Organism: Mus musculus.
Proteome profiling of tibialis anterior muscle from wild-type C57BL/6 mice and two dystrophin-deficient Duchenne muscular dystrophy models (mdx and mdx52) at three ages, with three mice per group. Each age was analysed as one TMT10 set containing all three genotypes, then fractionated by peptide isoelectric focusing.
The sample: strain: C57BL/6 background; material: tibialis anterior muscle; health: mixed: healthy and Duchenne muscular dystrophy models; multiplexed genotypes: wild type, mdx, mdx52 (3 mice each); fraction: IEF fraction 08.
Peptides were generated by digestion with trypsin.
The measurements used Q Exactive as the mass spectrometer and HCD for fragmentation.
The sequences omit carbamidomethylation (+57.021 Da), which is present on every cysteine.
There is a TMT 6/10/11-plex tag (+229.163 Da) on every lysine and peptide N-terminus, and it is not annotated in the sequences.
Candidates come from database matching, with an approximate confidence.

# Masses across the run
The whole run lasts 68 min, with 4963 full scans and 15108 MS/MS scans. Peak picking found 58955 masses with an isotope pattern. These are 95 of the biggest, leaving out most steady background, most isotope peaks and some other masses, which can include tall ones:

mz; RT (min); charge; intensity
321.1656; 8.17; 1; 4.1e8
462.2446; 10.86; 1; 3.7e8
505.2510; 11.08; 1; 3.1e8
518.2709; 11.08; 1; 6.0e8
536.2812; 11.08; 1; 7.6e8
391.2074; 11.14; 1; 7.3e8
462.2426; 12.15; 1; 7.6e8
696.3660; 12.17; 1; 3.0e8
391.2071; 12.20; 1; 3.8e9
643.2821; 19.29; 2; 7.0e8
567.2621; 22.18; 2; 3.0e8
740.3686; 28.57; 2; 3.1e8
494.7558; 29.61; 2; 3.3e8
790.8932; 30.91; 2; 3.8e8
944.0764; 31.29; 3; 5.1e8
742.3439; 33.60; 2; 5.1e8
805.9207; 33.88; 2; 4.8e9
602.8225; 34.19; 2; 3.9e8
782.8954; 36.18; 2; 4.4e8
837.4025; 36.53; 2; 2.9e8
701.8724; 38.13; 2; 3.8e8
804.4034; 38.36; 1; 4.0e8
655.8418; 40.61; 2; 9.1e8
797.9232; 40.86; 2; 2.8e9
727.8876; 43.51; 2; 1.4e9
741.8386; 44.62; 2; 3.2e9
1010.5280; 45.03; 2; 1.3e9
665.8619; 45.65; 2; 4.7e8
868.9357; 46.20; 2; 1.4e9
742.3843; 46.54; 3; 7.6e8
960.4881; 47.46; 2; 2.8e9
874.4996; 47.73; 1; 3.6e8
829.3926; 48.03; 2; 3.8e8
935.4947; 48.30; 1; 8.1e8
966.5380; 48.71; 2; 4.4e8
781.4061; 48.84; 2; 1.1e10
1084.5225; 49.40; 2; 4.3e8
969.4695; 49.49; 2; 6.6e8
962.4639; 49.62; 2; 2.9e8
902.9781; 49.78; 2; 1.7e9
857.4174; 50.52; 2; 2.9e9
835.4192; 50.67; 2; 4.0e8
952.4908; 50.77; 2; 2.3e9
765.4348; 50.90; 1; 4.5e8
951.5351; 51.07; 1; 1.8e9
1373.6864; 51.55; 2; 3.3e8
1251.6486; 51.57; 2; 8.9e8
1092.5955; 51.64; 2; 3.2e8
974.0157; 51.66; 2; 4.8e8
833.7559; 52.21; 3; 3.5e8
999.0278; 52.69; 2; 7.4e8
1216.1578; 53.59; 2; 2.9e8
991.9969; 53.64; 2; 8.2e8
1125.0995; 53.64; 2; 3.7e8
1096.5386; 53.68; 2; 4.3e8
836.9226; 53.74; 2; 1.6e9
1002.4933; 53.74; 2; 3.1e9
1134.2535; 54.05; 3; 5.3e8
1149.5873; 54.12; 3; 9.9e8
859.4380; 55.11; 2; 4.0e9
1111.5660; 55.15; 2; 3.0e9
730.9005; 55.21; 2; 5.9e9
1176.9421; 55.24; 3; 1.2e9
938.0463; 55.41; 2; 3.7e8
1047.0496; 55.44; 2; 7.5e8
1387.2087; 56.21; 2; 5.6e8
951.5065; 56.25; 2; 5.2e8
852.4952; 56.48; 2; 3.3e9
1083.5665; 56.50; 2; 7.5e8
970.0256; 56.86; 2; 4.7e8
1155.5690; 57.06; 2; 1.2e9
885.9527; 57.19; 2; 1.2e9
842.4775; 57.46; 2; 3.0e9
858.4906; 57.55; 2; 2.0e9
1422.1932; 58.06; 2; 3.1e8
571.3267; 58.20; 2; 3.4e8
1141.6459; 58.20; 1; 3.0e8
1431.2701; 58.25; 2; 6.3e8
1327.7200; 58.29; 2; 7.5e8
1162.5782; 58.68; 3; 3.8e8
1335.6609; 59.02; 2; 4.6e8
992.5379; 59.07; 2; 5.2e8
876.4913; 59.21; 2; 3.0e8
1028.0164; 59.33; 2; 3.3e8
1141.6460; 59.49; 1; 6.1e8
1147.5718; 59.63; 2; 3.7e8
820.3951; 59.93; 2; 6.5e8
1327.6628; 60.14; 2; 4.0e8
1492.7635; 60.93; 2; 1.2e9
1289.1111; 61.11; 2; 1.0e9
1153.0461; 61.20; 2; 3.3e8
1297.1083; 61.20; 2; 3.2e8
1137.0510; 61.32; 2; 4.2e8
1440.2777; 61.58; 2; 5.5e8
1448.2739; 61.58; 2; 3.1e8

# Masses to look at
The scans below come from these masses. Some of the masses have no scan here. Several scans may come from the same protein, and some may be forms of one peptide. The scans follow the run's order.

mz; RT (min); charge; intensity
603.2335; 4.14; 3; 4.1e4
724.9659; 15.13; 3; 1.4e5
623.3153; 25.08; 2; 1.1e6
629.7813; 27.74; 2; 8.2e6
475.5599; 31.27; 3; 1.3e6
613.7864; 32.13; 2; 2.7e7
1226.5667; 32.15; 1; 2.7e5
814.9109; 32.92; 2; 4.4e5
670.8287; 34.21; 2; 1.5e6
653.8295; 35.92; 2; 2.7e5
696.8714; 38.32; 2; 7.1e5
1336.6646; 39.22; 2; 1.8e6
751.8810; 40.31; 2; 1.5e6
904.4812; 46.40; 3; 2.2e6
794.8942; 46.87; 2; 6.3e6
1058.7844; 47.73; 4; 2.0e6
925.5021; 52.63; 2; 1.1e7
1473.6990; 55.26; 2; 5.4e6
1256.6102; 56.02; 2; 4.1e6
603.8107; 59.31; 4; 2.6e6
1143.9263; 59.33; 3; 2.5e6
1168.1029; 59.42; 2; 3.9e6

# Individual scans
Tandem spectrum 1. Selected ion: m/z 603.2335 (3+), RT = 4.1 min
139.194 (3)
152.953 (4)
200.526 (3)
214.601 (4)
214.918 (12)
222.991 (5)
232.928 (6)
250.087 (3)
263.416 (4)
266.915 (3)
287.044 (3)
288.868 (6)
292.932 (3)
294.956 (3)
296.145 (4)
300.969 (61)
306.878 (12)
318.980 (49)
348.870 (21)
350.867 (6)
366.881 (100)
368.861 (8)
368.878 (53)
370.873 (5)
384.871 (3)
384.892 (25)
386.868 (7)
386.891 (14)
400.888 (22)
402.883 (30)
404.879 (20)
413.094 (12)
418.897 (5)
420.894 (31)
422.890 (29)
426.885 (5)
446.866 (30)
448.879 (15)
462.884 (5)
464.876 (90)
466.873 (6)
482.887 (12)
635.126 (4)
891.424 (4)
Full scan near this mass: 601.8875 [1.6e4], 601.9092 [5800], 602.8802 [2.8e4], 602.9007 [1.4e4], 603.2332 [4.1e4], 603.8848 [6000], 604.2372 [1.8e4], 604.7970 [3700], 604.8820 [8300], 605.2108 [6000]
Fragment ions: no assignments
Peptide matches: unknown

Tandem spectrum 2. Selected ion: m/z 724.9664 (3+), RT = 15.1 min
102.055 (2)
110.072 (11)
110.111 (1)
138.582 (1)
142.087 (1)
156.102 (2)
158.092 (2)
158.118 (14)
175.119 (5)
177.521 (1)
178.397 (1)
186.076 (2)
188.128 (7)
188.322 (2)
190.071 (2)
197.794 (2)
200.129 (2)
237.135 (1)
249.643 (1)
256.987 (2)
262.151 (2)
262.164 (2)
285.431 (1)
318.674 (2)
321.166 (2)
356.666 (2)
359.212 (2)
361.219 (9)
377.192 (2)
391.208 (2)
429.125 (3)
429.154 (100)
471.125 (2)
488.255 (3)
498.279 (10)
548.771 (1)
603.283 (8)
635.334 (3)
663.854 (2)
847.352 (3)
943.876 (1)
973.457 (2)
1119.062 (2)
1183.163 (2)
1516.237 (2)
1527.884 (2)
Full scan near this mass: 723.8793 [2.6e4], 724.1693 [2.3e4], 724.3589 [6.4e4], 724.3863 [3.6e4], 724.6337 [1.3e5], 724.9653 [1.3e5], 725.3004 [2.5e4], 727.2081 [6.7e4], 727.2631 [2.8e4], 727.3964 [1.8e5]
Fragment ions:
mz,ion
175.119,y1 +R
262.151,y2 +S
361.219,y3 +V
498.279,y4 +H
249.643,y4++
635.334,y5 +H
359.212,b1 +E
488.255,b2 +E
603.283,b3 +D
847.352,b5 +ED
158.092,y1-NH3
102.055,immonium E
110.072,immonium H
Peptide matches: {"EEDEDESDEDDHHVSR at M+1": "99%"}

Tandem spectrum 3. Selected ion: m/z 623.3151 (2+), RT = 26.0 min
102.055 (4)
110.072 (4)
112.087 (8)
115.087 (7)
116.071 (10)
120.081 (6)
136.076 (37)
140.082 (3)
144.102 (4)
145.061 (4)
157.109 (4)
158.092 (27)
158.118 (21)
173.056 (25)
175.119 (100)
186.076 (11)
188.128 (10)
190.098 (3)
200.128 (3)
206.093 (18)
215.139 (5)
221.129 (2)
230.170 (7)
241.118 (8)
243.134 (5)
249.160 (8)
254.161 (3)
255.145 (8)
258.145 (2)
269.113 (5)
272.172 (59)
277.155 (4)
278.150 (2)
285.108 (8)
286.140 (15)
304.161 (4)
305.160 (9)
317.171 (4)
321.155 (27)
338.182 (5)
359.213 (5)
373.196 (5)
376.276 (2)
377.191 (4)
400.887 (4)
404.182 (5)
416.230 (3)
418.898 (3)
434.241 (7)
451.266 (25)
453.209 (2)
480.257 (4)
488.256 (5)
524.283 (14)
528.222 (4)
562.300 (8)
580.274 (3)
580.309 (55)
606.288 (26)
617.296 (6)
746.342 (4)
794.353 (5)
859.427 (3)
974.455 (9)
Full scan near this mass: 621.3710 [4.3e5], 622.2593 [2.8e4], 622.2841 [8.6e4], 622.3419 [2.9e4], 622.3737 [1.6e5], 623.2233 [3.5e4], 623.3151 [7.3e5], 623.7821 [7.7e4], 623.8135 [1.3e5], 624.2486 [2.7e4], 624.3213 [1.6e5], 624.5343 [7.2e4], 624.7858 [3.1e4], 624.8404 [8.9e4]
Fragment ions:
mz,ion
175.119,y1 +R
272.172,y2 +P
359.213,b1 +E
488.256,b2 +E
617.296,b3 +E
746.342,b4 +E
859.427,b5 +L
974.455,b6 +D
157.109,y1-H2O
158.092,y1-NH3
254.161,y2-H2O
255.145,y2-NH3
102.055,immonium E
112.087,immonium R-NH3
230.170,tag ion
Peptide matches: {"EEEELDPR": "99%"}

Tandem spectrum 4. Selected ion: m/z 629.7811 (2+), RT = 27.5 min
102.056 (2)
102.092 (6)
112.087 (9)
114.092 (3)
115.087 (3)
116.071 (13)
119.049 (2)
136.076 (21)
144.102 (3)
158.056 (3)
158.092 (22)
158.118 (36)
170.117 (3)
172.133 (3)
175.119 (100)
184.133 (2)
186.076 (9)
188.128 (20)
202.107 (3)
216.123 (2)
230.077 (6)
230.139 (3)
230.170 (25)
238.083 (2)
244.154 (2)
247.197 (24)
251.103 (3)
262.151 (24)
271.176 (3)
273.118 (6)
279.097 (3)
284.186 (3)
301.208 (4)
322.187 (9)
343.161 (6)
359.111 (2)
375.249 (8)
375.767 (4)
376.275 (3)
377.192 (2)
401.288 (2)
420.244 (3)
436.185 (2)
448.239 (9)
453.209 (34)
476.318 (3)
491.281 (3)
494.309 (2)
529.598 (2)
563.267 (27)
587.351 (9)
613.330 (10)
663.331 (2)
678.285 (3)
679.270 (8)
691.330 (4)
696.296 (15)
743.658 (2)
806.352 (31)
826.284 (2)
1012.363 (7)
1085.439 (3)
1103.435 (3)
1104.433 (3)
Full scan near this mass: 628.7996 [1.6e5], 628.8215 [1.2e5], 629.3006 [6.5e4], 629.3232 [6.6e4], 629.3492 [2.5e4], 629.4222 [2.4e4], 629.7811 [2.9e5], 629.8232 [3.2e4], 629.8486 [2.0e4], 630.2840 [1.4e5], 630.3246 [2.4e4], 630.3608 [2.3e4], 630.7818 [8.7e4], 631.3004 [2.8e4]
Fragment ions:
mz,ion
175.119,y1 +R
453.209,y3 +YD
696.296,y5 +QD
448.239,b1 +W(diox)
563.267,b2 +D
691.330,b3 +Q
806.352,b4 +D
158.092,y1-NH3
273.118,y2-NH3
436.185,y3-NH3
678.285,y5-H2O
679.270,y5-NH3
420.244,a1
663.331,a3
251.103,int. DY-CO
279.097,int. DY
112.087,immonium R-NH3
136.076,immonium Y
230.170,tag ion
Peptide matches: {"W(diox)DQDYDR": "90%"}

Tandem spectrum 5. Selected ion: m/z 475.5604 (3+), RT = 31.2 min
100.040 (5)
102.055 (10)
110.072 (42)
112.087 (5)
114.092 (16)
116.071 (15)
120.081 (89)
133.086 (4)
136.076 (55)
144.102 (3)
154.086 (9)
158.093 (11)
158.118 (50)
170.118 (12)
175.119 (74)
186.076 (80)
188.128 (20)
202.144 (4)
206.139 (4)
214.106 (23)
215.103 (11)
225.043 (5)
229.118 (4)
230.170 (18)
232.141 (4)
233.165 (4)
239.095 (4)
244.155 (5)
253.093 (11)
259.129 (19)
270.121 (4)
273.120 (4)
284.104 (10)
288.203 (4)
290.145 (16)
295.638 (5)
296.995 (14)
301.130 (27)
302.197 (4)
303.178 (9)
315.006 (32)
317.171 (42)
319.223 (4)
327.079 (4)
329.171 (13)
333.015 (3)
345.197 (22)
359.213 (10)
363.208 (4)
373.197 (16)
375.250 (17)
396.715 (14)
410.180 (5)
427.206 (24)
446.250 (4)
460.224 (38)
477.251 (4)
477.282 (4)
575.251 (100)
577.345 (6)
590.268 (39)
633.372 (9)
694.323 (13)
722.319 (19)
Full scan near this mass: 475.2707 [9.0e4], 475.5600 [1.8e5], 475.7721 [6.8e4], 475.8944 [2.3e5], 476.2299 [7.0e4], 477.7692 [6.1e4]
Fragment ions:
mz,ion
175.119,y1 +R
290.145,y2 +D
427.206,y3 +H
214.106,y3++
590.268,y4 +Y
295.638,y4++
345.197,b1 +D
460.224,b2 +N(deam)
575.251,b3 +D
722.319,b4 +F
158.093,y1-NH3
273.120,y2-NH3
410.180,y3-NH3
694.323,a4
253.093,int. HD
301.130,int. YH
110.072,immonium H
112.087,immonium R-NH3
120.081,immonium F
136.076,immonium Y
230.170,tag ion
Peptide matches: {"DN(deam)DFIYHDR": "99%"}

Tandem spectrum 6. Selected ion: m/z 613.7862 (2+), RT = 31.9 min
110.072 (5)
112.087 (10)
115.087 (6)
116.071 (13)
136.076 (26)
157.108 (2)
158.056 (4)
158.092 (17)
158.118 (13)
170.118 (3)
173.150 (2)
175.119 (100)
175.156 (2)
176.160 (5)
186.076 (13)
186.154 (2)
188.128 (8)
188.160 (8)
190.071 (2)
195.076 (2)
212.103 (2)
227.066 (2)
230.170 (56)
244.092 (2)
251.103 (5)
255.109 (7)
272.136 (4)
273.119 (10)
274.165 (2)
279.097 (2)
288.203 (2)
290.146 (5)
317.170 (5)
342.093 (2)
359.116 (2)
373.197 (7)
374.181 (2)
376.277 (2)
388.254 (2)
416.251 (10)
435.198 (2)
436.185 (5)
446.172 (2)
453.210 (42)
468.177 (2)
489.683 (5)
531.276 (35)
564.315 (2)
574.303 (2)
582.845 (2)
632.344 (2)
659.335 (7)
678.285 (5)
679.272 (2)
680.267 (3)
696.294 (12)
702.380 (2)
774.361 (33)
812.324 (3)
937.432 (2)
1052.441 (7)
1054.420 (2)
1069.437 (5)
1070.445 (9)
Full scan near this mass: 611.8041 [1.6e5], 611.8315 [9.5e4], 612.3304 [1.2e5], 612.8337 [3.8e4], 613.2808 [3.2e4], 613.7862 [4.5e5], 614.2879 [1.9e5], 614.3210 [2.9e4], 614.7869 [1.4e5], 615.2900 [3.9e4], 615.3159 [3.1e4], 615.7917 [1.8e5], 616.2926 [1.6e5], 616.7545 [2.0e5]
Relative to scan 4, the neutral mass is about 31.99 Da lighter. Recurring here: scan 4's y1, y3 and y5. Shifted by that mass: that scan's b1 to 416.251, b2 to 531.276, b3 to 659.335, b4 to 774.361.
Fragment ions:
mz,ion
175.119,y1 +R
290.146,y2 +D
453.210,y3 +Y
696.294,y5 +QD
416.251,b1 +W
531.276,b2 +D
659.335,b3 +Q
774.361,b4 +D
937.432,b5 +Y
157.108,y1-H2O
158.092,y1-NH3
272.136,y2-H2O
273.119,y2-NH3
435.198,y3-H2O
436.185,y3-NH3
678.285,y5-H2O
679.272,y5-NH3
388.254,a1
244.092,int. DQ
251.103,int. DY-CO
279.097,int. DY
112.087,immonium R-NH3
136.076,immonium Y
230.170,tag ion
Peptide matches: {"WDQDYDR": "99%"}

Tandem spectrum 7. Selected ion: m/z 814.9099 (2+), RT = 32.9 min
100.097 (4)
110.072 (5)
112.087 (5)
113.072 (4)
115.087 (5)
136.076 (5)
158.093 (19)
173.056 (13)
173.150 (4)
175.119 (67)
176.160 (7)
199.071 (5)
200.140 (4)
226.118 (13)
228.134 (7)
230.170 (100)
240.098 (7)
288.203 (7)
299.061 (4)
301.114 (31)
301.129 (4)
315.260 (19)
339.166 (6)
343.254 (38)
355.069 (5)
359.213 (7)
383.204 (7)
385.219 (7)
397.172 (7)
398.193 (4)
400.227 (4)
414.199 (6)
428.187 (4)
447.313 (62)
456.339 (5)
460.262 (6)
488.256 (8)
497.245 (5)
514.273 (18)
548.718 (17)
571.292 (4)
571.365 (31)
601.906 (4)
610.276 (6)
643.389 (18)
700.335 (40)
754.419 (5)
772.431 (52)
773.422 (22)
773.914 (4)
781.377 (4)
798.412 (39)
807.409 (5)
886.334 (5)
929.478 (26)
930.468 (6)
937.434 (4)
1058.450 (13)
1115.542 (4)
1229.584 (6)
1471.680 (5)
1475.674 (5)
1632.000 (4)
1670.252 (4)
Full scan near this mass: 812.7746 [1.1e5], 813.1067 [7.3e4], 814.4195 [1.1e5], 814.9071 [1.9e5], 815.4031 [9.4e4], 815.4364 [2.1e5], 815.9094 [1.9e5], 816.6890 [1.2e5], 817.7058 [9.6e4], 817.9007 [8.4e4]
Fragment ions:
mz,ion
175.119,y1 +R
400.227,y3 +PQ
514.273,y4 +N
700.335,y6 +GE
1058.450,y9 +NED
343.254,b1 +L
456.339,b2 +L
571.365,b3 +D
929.478,b6 +NED
1115.542,b8 +GE
1229.584,b9 +N
158.093,y1-NH3
383.204,y3-NH3
497.245,y4-NH3
315.260,a1
301.114,int. GEN
112.087,immonium R-NH3
230.170,tag ion
Peptide matches: {"LLDNEDGENPQR": "99%"}

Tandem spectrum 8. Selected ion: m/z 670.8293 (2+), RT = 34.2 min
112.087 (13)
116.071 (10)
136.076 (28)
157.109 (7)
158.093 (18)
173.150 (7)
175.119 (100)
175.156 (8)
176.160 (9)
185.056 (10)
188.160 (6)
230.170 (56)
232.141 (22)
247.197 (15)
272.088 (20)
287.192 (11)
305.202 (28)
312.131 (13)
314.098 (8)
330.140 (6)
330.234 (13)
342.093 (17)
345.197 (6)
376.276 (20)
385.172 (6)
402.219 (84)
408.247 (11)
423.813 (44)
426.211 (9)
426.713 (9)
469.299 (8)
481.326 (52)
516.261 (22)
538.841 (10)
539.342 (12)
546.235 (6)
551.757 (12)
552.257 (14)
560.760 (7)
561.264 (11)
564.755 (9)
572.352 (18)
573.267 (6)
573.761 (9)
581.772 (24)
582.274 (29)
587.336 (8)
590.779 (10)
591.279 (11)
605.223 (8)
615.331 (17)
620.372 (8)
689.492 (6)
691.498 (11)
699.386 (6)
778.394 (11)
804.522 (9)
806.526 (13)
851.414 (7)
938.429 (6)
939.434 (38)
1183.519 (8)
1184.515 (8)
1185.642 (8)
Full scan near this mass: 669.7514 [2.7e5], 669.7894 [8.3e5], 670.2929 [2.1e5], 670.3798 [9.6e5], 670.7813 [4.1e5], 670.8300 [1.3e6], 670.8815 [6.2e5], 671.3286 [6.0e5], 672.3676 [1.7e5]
Fragment ions:
mz,ion
175.119,y1 +R
939.434,y8
287.192,b1 +G
402.219,b2 +D
157.109,y1-H2O
158.093,y1-NH3
112.087,immonium R-NH3
230.170,tag ion
Peptide matches: {"GDVGTSCLM(ox)R": "90%"}

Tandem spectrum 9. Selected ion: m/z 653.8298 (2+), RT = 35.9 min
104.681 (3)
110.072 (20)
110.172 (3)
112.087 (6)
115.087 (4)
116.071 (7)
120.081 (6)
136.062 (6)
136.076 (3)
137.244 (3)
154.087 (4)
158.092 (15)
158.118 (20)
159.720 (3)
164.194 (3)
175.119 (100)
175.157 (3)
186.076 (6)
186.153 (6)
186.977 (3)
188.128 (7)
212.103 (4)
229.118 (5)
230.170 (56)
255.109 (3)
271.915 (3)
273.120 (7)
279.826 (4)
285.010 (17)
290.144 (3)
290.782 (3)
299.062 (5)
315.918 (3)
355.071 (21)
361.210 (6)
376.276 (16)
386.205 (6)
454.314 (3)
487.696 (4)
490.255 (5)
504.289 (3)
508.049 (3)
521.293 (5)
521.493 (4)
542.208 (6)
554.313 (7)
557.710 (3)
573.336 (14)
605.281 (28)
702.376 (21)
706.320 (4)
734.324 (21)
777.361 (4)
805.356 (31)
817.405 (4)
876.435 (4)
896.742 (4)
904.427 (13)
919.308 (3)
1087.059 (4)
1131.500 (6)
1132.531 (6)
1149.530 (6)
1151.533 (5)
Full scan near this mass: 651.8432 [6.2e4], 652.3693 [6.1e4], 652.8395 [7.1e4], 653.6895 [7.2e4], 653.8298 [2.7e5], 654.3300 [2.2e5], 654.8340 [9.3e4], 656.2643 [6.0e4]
Fragment ions:
mz,ion
175.119,y1 +R
290.144,y2 +D
573.336,y5 +AVL
702.376,y6 +E
817.405,y7 +D
361.210,b1 +M
490.255,b2 +E
605.281,b3 +D
734.324,b4 +E
805.356,b5 +A
904.427,b6 +V
1132.531,b8 +LD
158.092,y1-NH3
273.120,y2-NH3
386.205,y3-NH3
777.361,a5
876.435,a6
229.118,int. LD
112.087,immonium R-NH3
230.170,tag ion
Peptide matches: {"MEDEAVLDR": "99%"}

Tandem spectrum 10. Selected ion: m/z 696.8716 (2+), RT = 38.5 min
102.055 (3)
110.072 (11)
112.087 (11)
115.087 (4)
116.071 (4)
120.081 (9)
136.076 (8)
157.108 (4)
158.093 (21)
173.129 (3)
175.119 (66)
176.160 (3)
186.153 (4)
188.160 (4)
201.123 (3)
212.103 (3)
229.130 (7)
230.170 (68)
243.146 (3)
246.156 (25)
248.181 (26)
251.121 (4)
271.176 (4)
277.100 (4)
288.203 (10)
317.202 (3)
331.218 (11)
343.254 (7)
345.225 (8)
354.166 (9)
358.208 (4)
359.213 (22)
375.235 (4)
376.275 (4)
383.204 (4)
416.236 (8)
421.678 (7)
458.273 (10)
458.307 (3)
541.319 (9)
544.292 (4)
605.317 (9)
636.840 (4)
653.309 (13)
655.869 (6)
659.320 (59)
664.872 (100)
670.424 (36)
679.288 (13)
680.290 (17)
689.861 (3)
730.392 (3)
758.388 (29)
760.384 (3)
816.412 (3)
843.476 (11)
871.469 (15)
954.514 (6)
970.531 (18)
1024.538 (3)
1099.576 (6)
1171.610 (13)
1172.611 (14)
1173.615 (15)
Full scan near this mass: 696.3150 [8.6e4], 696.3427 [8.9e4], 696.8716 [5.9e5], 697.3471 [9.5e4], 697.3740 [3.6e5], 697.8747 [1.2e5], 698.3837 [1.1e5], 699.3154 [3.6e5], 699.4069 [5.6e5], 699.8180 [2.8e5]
Fragment ions:
mz,ion
175.119,y1 +R
288.203,y2 +I
375.235,y3 +S
359.213,b1 +E
416.236,b2 +G
544.292,b3 +Q
659.320,b4 +D
758.388,b5 +V
871.469,b6 +I
157.108,y1-H2O
158.093,y1-NH3
271.176,y2-NH3
358.208,y3-NH3
458.273,y4-CH4SO
670.424,y6-CH4SO
970.531,y9-CH4SO
954.514,b7-CH4SO
331.218,a1
730.392,a5
843.476,a6
664.872,precursor-CH4SO++
102.055,immonium E
112.087,immonium R-NH3
230.170,tag ion
Peptide matches: {"EGQDVIM(ox)SIR": "99%"}

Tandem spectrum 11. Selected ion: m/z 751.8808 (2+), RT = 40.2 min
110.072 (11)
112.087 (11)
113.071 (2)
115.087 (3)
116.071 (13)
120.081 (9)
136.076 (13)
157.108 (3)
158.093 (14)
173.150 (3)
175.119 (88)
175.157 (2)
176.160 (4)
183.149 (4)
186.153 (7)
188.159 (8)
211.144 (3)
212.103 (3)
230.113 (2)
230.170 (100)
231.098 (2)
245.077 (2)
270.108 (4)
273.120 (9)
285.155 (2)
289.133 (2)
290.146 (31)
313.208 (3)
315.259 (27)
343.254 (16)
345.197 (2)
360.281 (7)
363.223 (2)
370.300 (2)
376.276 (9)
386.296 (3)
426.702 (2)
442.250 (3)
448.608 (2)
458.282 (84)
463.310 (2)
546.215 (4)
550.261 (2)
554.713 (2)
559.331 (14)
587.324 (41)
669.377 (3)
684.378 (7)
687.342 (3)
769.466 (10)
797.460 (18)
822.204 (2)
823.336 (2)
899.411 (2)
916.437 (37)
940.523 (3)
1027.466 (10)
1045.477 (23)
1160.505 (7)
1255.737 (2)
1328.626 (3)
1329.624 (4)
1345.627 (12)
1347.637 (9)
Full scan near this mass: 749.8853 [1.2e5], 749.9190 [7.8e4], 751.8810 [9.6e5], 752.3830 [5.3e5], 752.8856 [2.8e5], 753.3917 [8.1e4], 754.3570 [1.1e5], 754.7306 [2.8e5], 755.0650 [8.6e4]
Fragment ions:
mz,ion
175.119,y1 +R
290.146,y2 +D
916.437,y8
1045.477,y9 +E
1160.505,y10 +D
343.254,b1 +I
458.282,b2 +D
587.324,b3 +E
684.378,b4 +P
797.460,b5 +L
940.523,b6 +E(me)
157.108,y1-H2O
158.093,y1-NH3
273.120,y2-NH3
546.215,y5-NH3
899.411,y8-NH3
1027.466,y9-H2O
315.259,a1
559.331,a3
769.466,a5
183.149,int. PL-CO
211.144,int. PL
245.077,int. DE
112.087,immonium R-NH3
230.170,tag ion
Peptide matches: {"IDEPLE(me)GSEDR": "90%"}

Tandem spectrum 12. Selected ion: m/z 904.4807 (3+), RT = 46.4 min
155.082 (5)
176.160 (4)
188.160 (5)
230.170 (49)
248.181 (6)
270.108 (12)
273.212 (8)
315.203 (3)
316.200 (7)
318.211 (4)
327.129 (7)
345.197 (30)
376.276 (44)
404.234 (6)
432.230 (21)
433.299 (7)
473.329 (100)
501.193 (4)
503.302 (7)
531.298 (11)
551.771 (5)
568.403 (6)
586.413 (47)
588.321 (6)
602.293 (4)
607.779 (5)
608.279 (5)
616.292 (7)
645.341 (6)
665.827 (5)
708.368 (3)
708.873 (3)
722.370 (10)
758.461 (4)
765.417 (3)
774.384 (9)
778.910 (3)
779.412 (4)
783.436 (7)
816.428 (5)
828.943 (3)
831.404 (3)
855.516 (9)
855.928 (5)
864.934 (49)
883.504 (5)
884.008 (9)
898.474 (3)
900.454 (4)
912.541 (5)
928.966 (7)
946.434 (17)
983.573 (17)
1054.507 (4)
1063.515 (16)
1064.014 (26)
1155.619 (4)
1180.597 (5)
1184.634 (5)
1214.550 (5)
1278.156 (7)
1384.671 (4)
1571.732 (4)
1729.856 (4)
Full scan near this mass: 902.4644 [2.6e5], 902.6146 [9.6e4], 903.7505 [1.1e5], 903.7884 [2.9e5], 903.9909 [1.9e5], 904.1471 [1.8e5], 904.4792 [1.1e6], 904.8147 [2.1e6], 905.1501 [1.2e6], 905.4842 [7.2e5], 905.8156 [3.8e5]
Fragment ions:
mz,ion
376.276,y1 +K
473.329,y2 +P
586.413,y3 +L
758.461,y5 +GD
855.516,y6 +P
912.541,y7 +G
983.573,y8 +A
1155.619,y10 +GD
883.504,y15++
345.197,b1 +D
432.230,b2 +S
531.298,b3 +V
588.321,b4 +G
645.341,b5 +G
774.384,b6 +E
831.404,b7 +G
946.434,b8 +D
551.771,b9++ +R
616.292,b10++ +E
665.827,b11++ +V
722.370,b12++ +L
778.910,b13++ +L
864.934,b15++ +GD
900.454,b16++ +A
928.966,b17++ +G
1063.515,b20++ +PGD
568.403,y3-H2O
1214.550,b10-NH3
607.779,b10-NH3++
855.928,b15-H2O++
1054.507,b20-H2O++
404.234,a2
503.302,a3
898.474,precursor-H2O+++
155.082,int. GP
270.108,int. PGD
327.129,int. GPGD
230.170,tag ion
608.279,b10-NH3++ isotope
779.412,b13++ isotope
884.008,y15++ isotope
1064.014,b20++ isotope
Peptide matches: {"DSVGGEGDREVLLGDAGPGDLPK": "99%"}

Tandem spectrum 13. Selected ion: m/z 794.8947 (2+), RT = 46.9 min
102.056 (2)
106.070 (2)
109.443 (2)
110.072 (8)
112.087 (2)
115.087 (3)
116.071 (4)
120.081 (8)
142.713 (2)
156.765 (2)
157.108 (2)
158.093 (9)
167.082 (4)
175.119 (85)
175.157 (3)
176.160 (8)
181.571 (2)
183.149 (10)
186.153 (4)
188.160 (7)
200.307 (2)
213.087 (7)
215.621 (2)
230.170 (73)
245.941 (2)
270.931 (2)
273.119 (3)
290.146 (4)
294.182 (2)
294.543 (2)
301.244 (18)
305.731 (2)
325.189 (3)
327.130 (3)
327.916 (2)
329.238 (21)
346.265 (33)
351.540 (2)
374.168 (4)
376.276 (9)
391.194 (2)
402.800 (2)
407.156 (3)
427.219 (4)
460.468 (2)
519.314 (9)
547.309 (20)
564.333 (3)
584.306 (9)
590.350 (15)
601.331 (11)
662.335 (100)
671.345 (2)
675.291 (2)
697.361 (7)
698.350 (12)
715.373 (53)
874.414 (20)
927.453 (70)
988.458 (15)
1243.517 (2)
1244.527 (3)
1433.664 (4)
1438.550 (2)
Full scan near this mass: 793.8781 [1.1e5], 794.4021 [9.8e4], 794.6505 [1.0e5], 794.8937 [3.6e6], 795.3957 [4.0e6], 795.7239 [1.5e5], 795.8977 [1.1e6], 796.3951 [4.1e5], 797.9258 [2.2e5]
Fragment ions:
mz,ion
175.119,y1 +R
290.146,y2 +D
391.194,y3 +T
601.331,y5 +PL
715.373,y6 +N
927.453,y8 +PD
329.238,b1 +V
547.309,b2 +W(diox)
662.335,b3 +D
874.414,b5 +PD
988.458,b6 +N
157.108,y1-H2O
158.093,y1-NH3
273.119,y2-NH3
374.168,y3-NH3
584.306,y5-NH3
697.361,y6-H2O
698.350,y6-NH3
1243.517,y10-NH3
301.244,a1
519.314,a2
213.087,int. DP
325.189,int. NPL
327.130,int. PDN
427.219,int. PLTD
112.087,immonium R-NH3
230.170,tag ion
1244.527,y10-NH3 isotope
Peptide matches: {"VW(diox)DPDNPLTDR": "90%"}

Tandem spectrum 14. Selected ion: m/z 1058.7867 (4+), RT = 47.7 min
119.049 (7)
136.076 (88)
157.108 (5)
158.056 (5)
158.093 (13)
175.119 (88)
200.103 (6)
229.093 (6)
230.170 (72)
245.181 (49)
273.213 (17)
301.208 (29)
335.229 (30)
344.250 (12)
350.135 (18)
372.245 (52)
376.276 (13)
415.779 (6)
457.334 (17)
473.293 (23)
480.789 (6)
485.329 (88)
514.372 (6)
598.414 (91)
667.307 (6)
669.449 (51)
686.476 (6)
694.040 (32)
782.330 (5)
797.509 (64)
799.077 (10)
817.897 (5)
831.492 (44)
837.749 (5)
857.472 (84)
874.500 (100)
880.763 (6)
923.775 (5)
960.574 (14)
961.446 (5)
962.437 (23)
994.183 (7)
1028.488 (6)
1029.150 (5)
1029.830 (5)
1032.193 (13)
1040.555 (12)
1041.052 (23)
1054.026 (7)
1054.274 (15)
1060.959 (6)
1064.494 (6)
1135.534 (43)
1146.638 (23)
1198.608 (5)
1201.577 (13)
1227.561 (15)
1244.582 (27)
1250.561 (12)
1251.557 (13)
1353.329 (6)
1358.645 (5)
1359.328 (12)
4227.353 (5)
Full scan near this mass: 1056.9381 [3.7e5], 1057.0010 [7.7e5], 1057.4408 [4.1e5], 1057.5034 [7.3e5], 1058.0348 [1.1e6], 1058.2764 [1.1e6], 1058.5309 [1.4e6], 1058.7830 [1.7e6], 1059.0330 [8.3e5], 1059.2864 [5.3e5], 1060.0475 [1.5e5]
Fragment ions: no assignments
Peptide matches: none found

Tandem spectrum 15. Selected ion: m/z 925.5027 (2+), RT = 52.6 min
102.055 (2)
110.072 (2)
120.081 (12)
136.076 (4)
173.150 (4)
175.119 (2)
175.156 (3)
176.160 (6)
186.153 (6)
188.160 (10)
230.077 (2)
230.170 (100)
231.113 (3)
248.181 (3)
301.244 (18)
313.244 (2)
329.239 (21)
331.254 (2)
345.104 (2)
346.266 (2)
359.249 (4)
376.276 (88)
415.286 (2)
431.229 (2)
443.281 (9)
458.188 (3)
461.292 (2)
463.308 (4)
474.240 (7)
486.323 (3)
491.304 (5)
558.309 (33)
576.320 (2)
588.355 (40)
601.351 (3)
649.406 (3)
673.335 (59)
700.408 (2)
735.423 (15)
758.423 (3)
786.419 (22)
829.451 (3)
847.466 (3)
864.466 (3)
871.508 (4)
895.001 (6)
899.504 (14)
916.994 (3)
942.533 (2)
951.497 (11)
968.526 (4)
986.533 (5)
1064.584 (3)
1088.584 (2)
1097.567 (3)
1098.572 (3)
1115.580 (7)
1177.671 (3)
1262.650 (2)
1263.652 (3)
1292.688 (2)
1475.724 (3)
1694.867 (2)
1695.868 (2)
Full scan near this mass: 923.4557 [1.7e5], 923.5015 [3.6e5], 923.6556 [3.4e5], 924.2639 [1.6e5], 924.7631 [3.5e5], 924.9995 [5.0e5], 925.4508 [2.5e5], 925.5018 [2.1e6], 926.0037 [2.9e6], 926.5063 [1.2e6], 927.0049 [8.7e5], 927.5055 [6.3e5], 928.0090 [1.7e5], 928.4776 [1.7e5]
Fragment ions:
mz,ion
376.276,y1 +K
491.304,y2 +D
588.355,y3 +P
735.423,y4 +F
864.466,y5 +E
951.497,y6 +S
1064.584,y7 +I
1177.671,y8 +L
1292.688,y9 +D
329.239,b1 +V
443.281,b2 +N
558.309,b3 +D
673.335,b4 +D
786.419,b5 +L
899.504,b6 +I
986.533,b7 +S
1115.580,b8 +E
1262.650,b9 +F
359.249,y1-NH3
968.526,b7-H2O
1097.567,b8-H2O
301.244,a1
415.286,a2
758.423,a5
871.508,a6
916.994,precursor-NH3++
230.077,int. ND
345.104,int. NDD
458.188,int. NDDL
102.055,immonium E
120.081,immonium F
230.170,tag ion
1098.572,b8-H2O isotope
1263.652,b9 isotope
Peptide matches: {"VNDDLISEFPDK": "99%"}

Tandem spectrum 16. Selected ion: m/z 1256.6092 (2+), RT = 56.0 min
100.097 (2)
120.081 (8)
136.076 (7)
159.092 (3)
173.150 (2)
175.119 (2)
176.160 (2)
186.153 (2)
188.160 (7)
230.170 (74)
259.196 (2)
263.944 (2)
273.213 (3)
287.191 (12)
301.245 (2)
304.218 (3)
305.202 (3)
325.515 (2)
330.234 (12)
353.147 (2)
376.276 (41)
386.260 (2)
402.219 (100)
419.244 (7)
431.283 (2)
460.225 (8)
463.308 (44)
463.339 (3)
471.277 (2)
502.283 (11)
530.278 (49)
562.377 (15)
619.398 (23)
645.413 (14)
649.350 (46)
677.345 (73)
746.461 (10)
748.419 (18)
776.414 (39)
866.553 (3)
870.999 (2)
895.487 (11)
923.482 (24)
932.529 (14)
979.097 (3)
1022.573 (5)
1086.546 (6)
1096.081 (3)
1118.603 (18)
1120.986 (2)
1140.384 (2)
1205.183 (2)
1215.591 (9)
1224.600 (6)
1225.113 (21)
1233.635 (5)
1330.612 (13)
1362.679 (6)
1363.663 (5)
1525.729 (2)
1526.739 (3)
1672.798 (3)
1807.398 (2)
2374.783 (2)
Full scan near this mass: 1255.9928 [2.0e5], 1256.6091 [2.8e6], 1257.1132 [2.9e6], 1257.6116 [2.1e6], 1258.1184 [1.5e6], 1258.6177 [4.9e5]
Fragment ions:
mz,ion
376.276,y1 +K
463.308,y2 +S
562.377,y3 +V
287.191,b1 +G
402.219,b2 +D
530.278,b3 +Q
677.345,b4 +F
776.414,b5 +V
923.482,b6 +F
1086.546,b7 +Y
1215.591,b8 +E
1330.612,b9 +D
645.413,y4-CH4SO
746.461,y5-CH4SO
932.529,y7-CH4SO
1118.603,y8-CH4SO
1233.635,y9-CH4SO
1362.679,y10-CH4SO
1525.729,y11-CH4SO
1672.798,y12-CH4SO
259.196,a1
502.283,a3
649.350,a4
748.419,a5
895.487,a6
120.081,immonium F
136.076,immonium Y
159.092,immonium W
230.170,tag ion
1526.739,y11-CH4SO isotope
Peptide matches: {"GDQFVFYEDWGETM(ox)VSK": "98%"}

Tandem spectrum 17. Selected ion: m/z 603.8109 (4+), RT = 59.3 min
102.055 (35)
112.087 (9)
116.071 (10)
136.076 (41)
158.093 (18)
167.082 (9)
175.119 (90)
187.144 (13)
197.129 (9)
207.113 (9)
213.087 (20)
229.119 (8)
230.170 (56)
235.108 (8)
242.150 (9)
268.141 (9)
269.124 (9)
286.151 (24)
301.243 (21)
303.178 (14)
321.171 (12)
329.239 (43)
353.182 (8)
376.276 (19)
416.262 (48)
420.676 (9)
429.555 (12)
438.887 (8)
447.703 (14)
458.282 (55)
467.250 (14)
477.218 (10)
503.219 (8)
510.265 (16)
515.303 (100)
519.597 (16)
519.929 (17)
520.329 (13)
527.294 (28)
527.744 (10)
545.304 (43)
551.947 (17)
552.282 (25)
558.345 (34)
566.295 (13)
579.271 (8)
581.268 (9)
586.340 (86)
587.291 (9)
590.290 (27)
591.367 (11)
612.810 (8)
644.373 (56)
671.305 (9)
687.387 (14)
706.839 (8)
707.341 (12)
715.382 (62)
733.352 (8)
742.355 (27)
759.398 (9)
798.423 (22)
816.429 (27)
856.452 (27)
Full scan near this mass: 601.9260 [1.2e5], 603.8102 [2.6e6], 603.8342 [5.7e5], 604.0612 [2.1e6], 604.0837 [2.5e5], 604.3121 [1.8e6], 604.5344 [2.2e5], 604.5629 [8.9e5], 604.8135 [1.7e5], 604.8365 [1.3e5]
Fragment ions:
mz,ion
175.119,y1 +R
303.178,y2 +Q
416.262,y3 +L
545.304,y4 +E
644.373,y5 +V
759.398,y6 +D
856.452,y7 +P
706.839,y11++
742.355,y12++ +A
329.239,b1 +V
458.282,b2 +E
515.303,b3 +G
586.340,b4 +A
715.382,b5 +E
816.429,b6 +T
158.093,y1-NH3
286.151,y2-NH3
527.294,y4-H2O
503.219,y8-H2O++
733.352,y12-H2O++
798.423,b6-H2O
301.243,a1
558.345,a4
687.387,a5
207.113,int. AY-CO
213.087,int. PD
229.119,int. VE
235.108,int. AY
242.150,int. LQ
102.055,immonium E
112.087,immonium R-NH3
136.076,immonium Y
230.170,tag ion
707.341,y11++ isotope
Peptide matches: {"VEGAETLAYLIEPDVELQR with a calcium ion in place of two protons (+37.947 Da); the site is not settled": "90%"}

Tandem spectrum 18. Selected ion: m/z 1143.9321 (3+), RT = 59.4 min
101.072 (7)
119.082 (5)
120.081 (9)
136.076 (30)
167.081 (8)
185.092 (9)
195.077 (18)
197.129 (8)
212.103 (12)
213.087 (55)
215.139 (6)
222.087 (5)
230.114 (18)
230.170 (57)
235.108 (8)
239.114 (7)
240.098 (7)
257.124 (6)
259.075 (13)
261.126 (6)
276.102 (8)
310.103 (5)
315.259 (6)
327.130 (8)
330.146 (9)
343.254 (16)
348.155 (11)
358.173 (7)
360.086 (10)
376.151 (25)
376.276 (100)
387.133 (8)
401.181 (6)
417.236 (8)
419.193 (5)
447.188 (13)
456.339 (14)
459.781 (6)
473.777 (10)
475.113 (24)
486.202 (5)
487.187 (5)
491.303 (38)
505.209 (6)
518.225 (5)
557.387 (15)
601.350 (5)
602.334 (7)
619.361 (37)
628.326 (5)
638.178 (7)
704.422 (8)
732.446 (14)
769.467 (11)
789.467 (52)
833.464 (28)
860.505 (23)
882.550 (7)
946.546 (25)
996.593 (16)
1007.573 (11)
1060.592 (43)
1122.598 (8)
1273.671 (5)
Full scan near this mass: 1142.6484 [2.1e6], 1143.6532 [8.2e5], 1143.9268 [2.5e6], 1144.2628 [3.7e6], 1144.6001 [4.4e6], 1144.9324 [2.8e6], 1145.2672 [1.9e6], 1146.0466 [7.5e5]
Fragment ions:
mz,ion
376.276,y1 +K
491.303,y2 +D
619.361,y3 +Q
732.446,y4 +L
789.467,y5 +G
860.505,y6 +A
1007.573,y7 +F
1122.598,y8 +D
343.254,b1 +L
456.339,b2 +L
557.387,b3 +T
704.422,b4 +M(ox)
833.464,b5 +E
946.546,b6 +I
1060.592,b7 +N
601.350,y3-H2O
602.334,y3-NH3
769.467,b5-CH4SO
882.550,b6-CH4SO
996.593,b7-CH4SO
315.259,a1
185.092,int. PD-CO
197.129,int. LT-H2O
212.103,int. NP
213.087,int. PD
215.139,int. LT
230.114,int. TQ
235.108,int. YA
257.124,int. QQ
261.126,int. M(ox)L
276.102,int. QM(ox)
327.130,int. NPD
358.173,int. TQQ
376.151,int. PDY
447.188,int. PDYA
505.209,int. TQQM(ox)
518.225,int. PDYAA
101.072,immonium Q
120.081,immonium F
136.076,immonium Y
230.170,tag ion
Peptide matches: {"LLTM(ox)EINPDYAAITQQM(ox)LDFAGLQDK": "99%"}

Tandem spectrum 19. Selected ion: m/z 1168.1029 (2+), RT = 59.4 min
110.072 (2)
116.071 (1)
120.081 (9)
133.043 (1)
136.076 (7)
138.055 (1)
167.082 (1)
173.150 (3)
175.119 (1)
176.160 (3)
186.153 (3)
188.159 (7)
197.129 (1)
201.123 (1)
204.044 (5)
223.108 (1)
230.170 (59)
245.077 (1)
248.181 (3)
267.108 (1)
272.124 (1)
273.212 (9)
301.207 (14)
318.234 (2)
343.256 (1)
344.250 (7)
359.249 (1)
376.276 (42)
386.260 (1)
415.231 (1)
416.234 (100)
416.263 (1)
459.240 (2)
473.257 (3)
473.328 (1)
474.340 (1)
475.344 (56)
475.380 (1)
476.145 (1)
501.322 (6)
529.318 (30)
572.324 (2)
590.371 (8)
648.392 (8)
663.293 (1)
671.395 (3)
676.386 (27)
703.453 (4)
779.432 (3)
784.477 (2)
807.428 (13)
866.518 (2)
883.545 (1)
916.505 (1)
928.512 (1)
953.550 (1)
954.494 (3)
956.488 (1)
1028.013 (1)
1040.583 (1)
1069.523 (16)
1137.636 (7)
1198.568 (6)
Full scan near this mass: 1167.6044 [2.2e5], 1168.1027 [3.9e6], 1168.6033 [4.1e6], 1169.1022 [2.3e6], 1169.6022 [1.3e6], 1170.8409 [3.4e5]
Fragment ions:
mz,ion
376.276,y1 +K
475.344,y2 +V
590.371,y3 +D
703.453,y4 +L
866.518,y5 +Y
953.550,y6 +S
1040.583,y7 +S
1137.636,y8 +P
301.207,b1 +A
416.234,b2 +D
529.318,b3 +I
676.386,b4 +F
807.428,b5 +M
954.494,b6 +F
1069.523,b7 +D
1198.568,b8 +E
359.249,y1-NH3
273.212,a1
501.322,a3
648.392,a4
779.432,a5
245.077,int. DE
272.124,int. PSS
120.081,immonium F
136.076,immonium Y
230.170,tag ion
Peptide matches: {"ADIFMFDEPSSYLDVK": "99%"}

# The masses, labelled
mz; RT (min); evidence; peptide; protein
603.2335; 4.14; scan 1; unassigned; -
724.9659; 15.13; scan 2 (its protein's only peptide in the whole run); EEDEDESDEDDHHVSR at M+1; Hrc (rests on one peptide)
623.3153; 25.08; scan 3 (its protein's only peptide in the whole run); EEEELDPR; Sh3bp5l (rests on one peptide)
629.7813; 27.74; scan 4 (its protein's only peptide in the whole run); W(diox)DQDYDR; Twf2 (rests on one peptide)
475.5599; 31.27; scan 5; DN(deam)DFIYHDR; Pdcd6ip
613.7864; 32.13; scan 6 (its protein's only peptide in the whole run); WDQDYDR; Twf2 (rests on one peptide)
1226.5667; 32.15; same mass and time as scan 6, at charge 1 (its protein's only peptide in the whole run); WDQDYDR; Twf2 (rests on one peptide)
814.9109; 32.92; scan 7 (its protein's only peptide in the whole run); LLDNEDGENPQR; Med12 (rests on one peptide)
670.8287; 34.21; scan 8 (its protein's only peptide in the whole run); GDVGTSCLM(ox)R; Zbed4 (rests on one peptide)
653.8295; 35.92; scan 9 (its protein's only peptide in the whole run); MEDEAVLDR; Slc4a4 (rests on one peptide)
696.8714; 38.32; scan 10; EGQDVIM(ox)SIR; Speg
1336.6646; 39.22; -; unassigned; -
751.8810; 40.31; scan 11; IDEPLE(me)GSEDR; Hnrnpk
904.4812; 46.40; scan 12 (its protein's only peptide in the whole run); DSVGGEGDREVLLGDAGPGDLPK; Slc33a1 (rests on one peptide)
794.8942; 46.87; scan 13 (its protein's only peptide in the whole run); VW(diox)DPDNPLTDR; Mta2 (rests on one peptide)
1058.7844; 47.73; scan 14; unassigned; -
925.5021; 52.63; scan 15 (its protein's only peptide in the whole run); VNDDLISEFPDK; Dlg1 (rests on one peptide)
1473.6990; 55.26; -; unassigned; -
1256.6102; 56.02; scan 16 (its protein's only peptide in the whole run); GDQFVFYEDWGETM(ox)VSK; Apeh (rests on one peptide)
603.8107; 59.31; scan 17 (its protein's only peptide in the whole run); VEGAETLAYLIEPDVELQR plus a calcium ion in place of two protons (+37.947 Da), site not determined; Armc8 (rests on one peptide)
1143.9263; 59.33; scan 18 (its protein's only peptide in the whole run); LLTM(ox)EINPDYAAITQQM(ox)LDFAGLQDK; Comt (rests on one peptide)
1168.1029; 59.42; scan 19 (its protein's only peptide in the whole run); ADIFMFDEPSSYLDVK; Abce1 (rests on one peptide)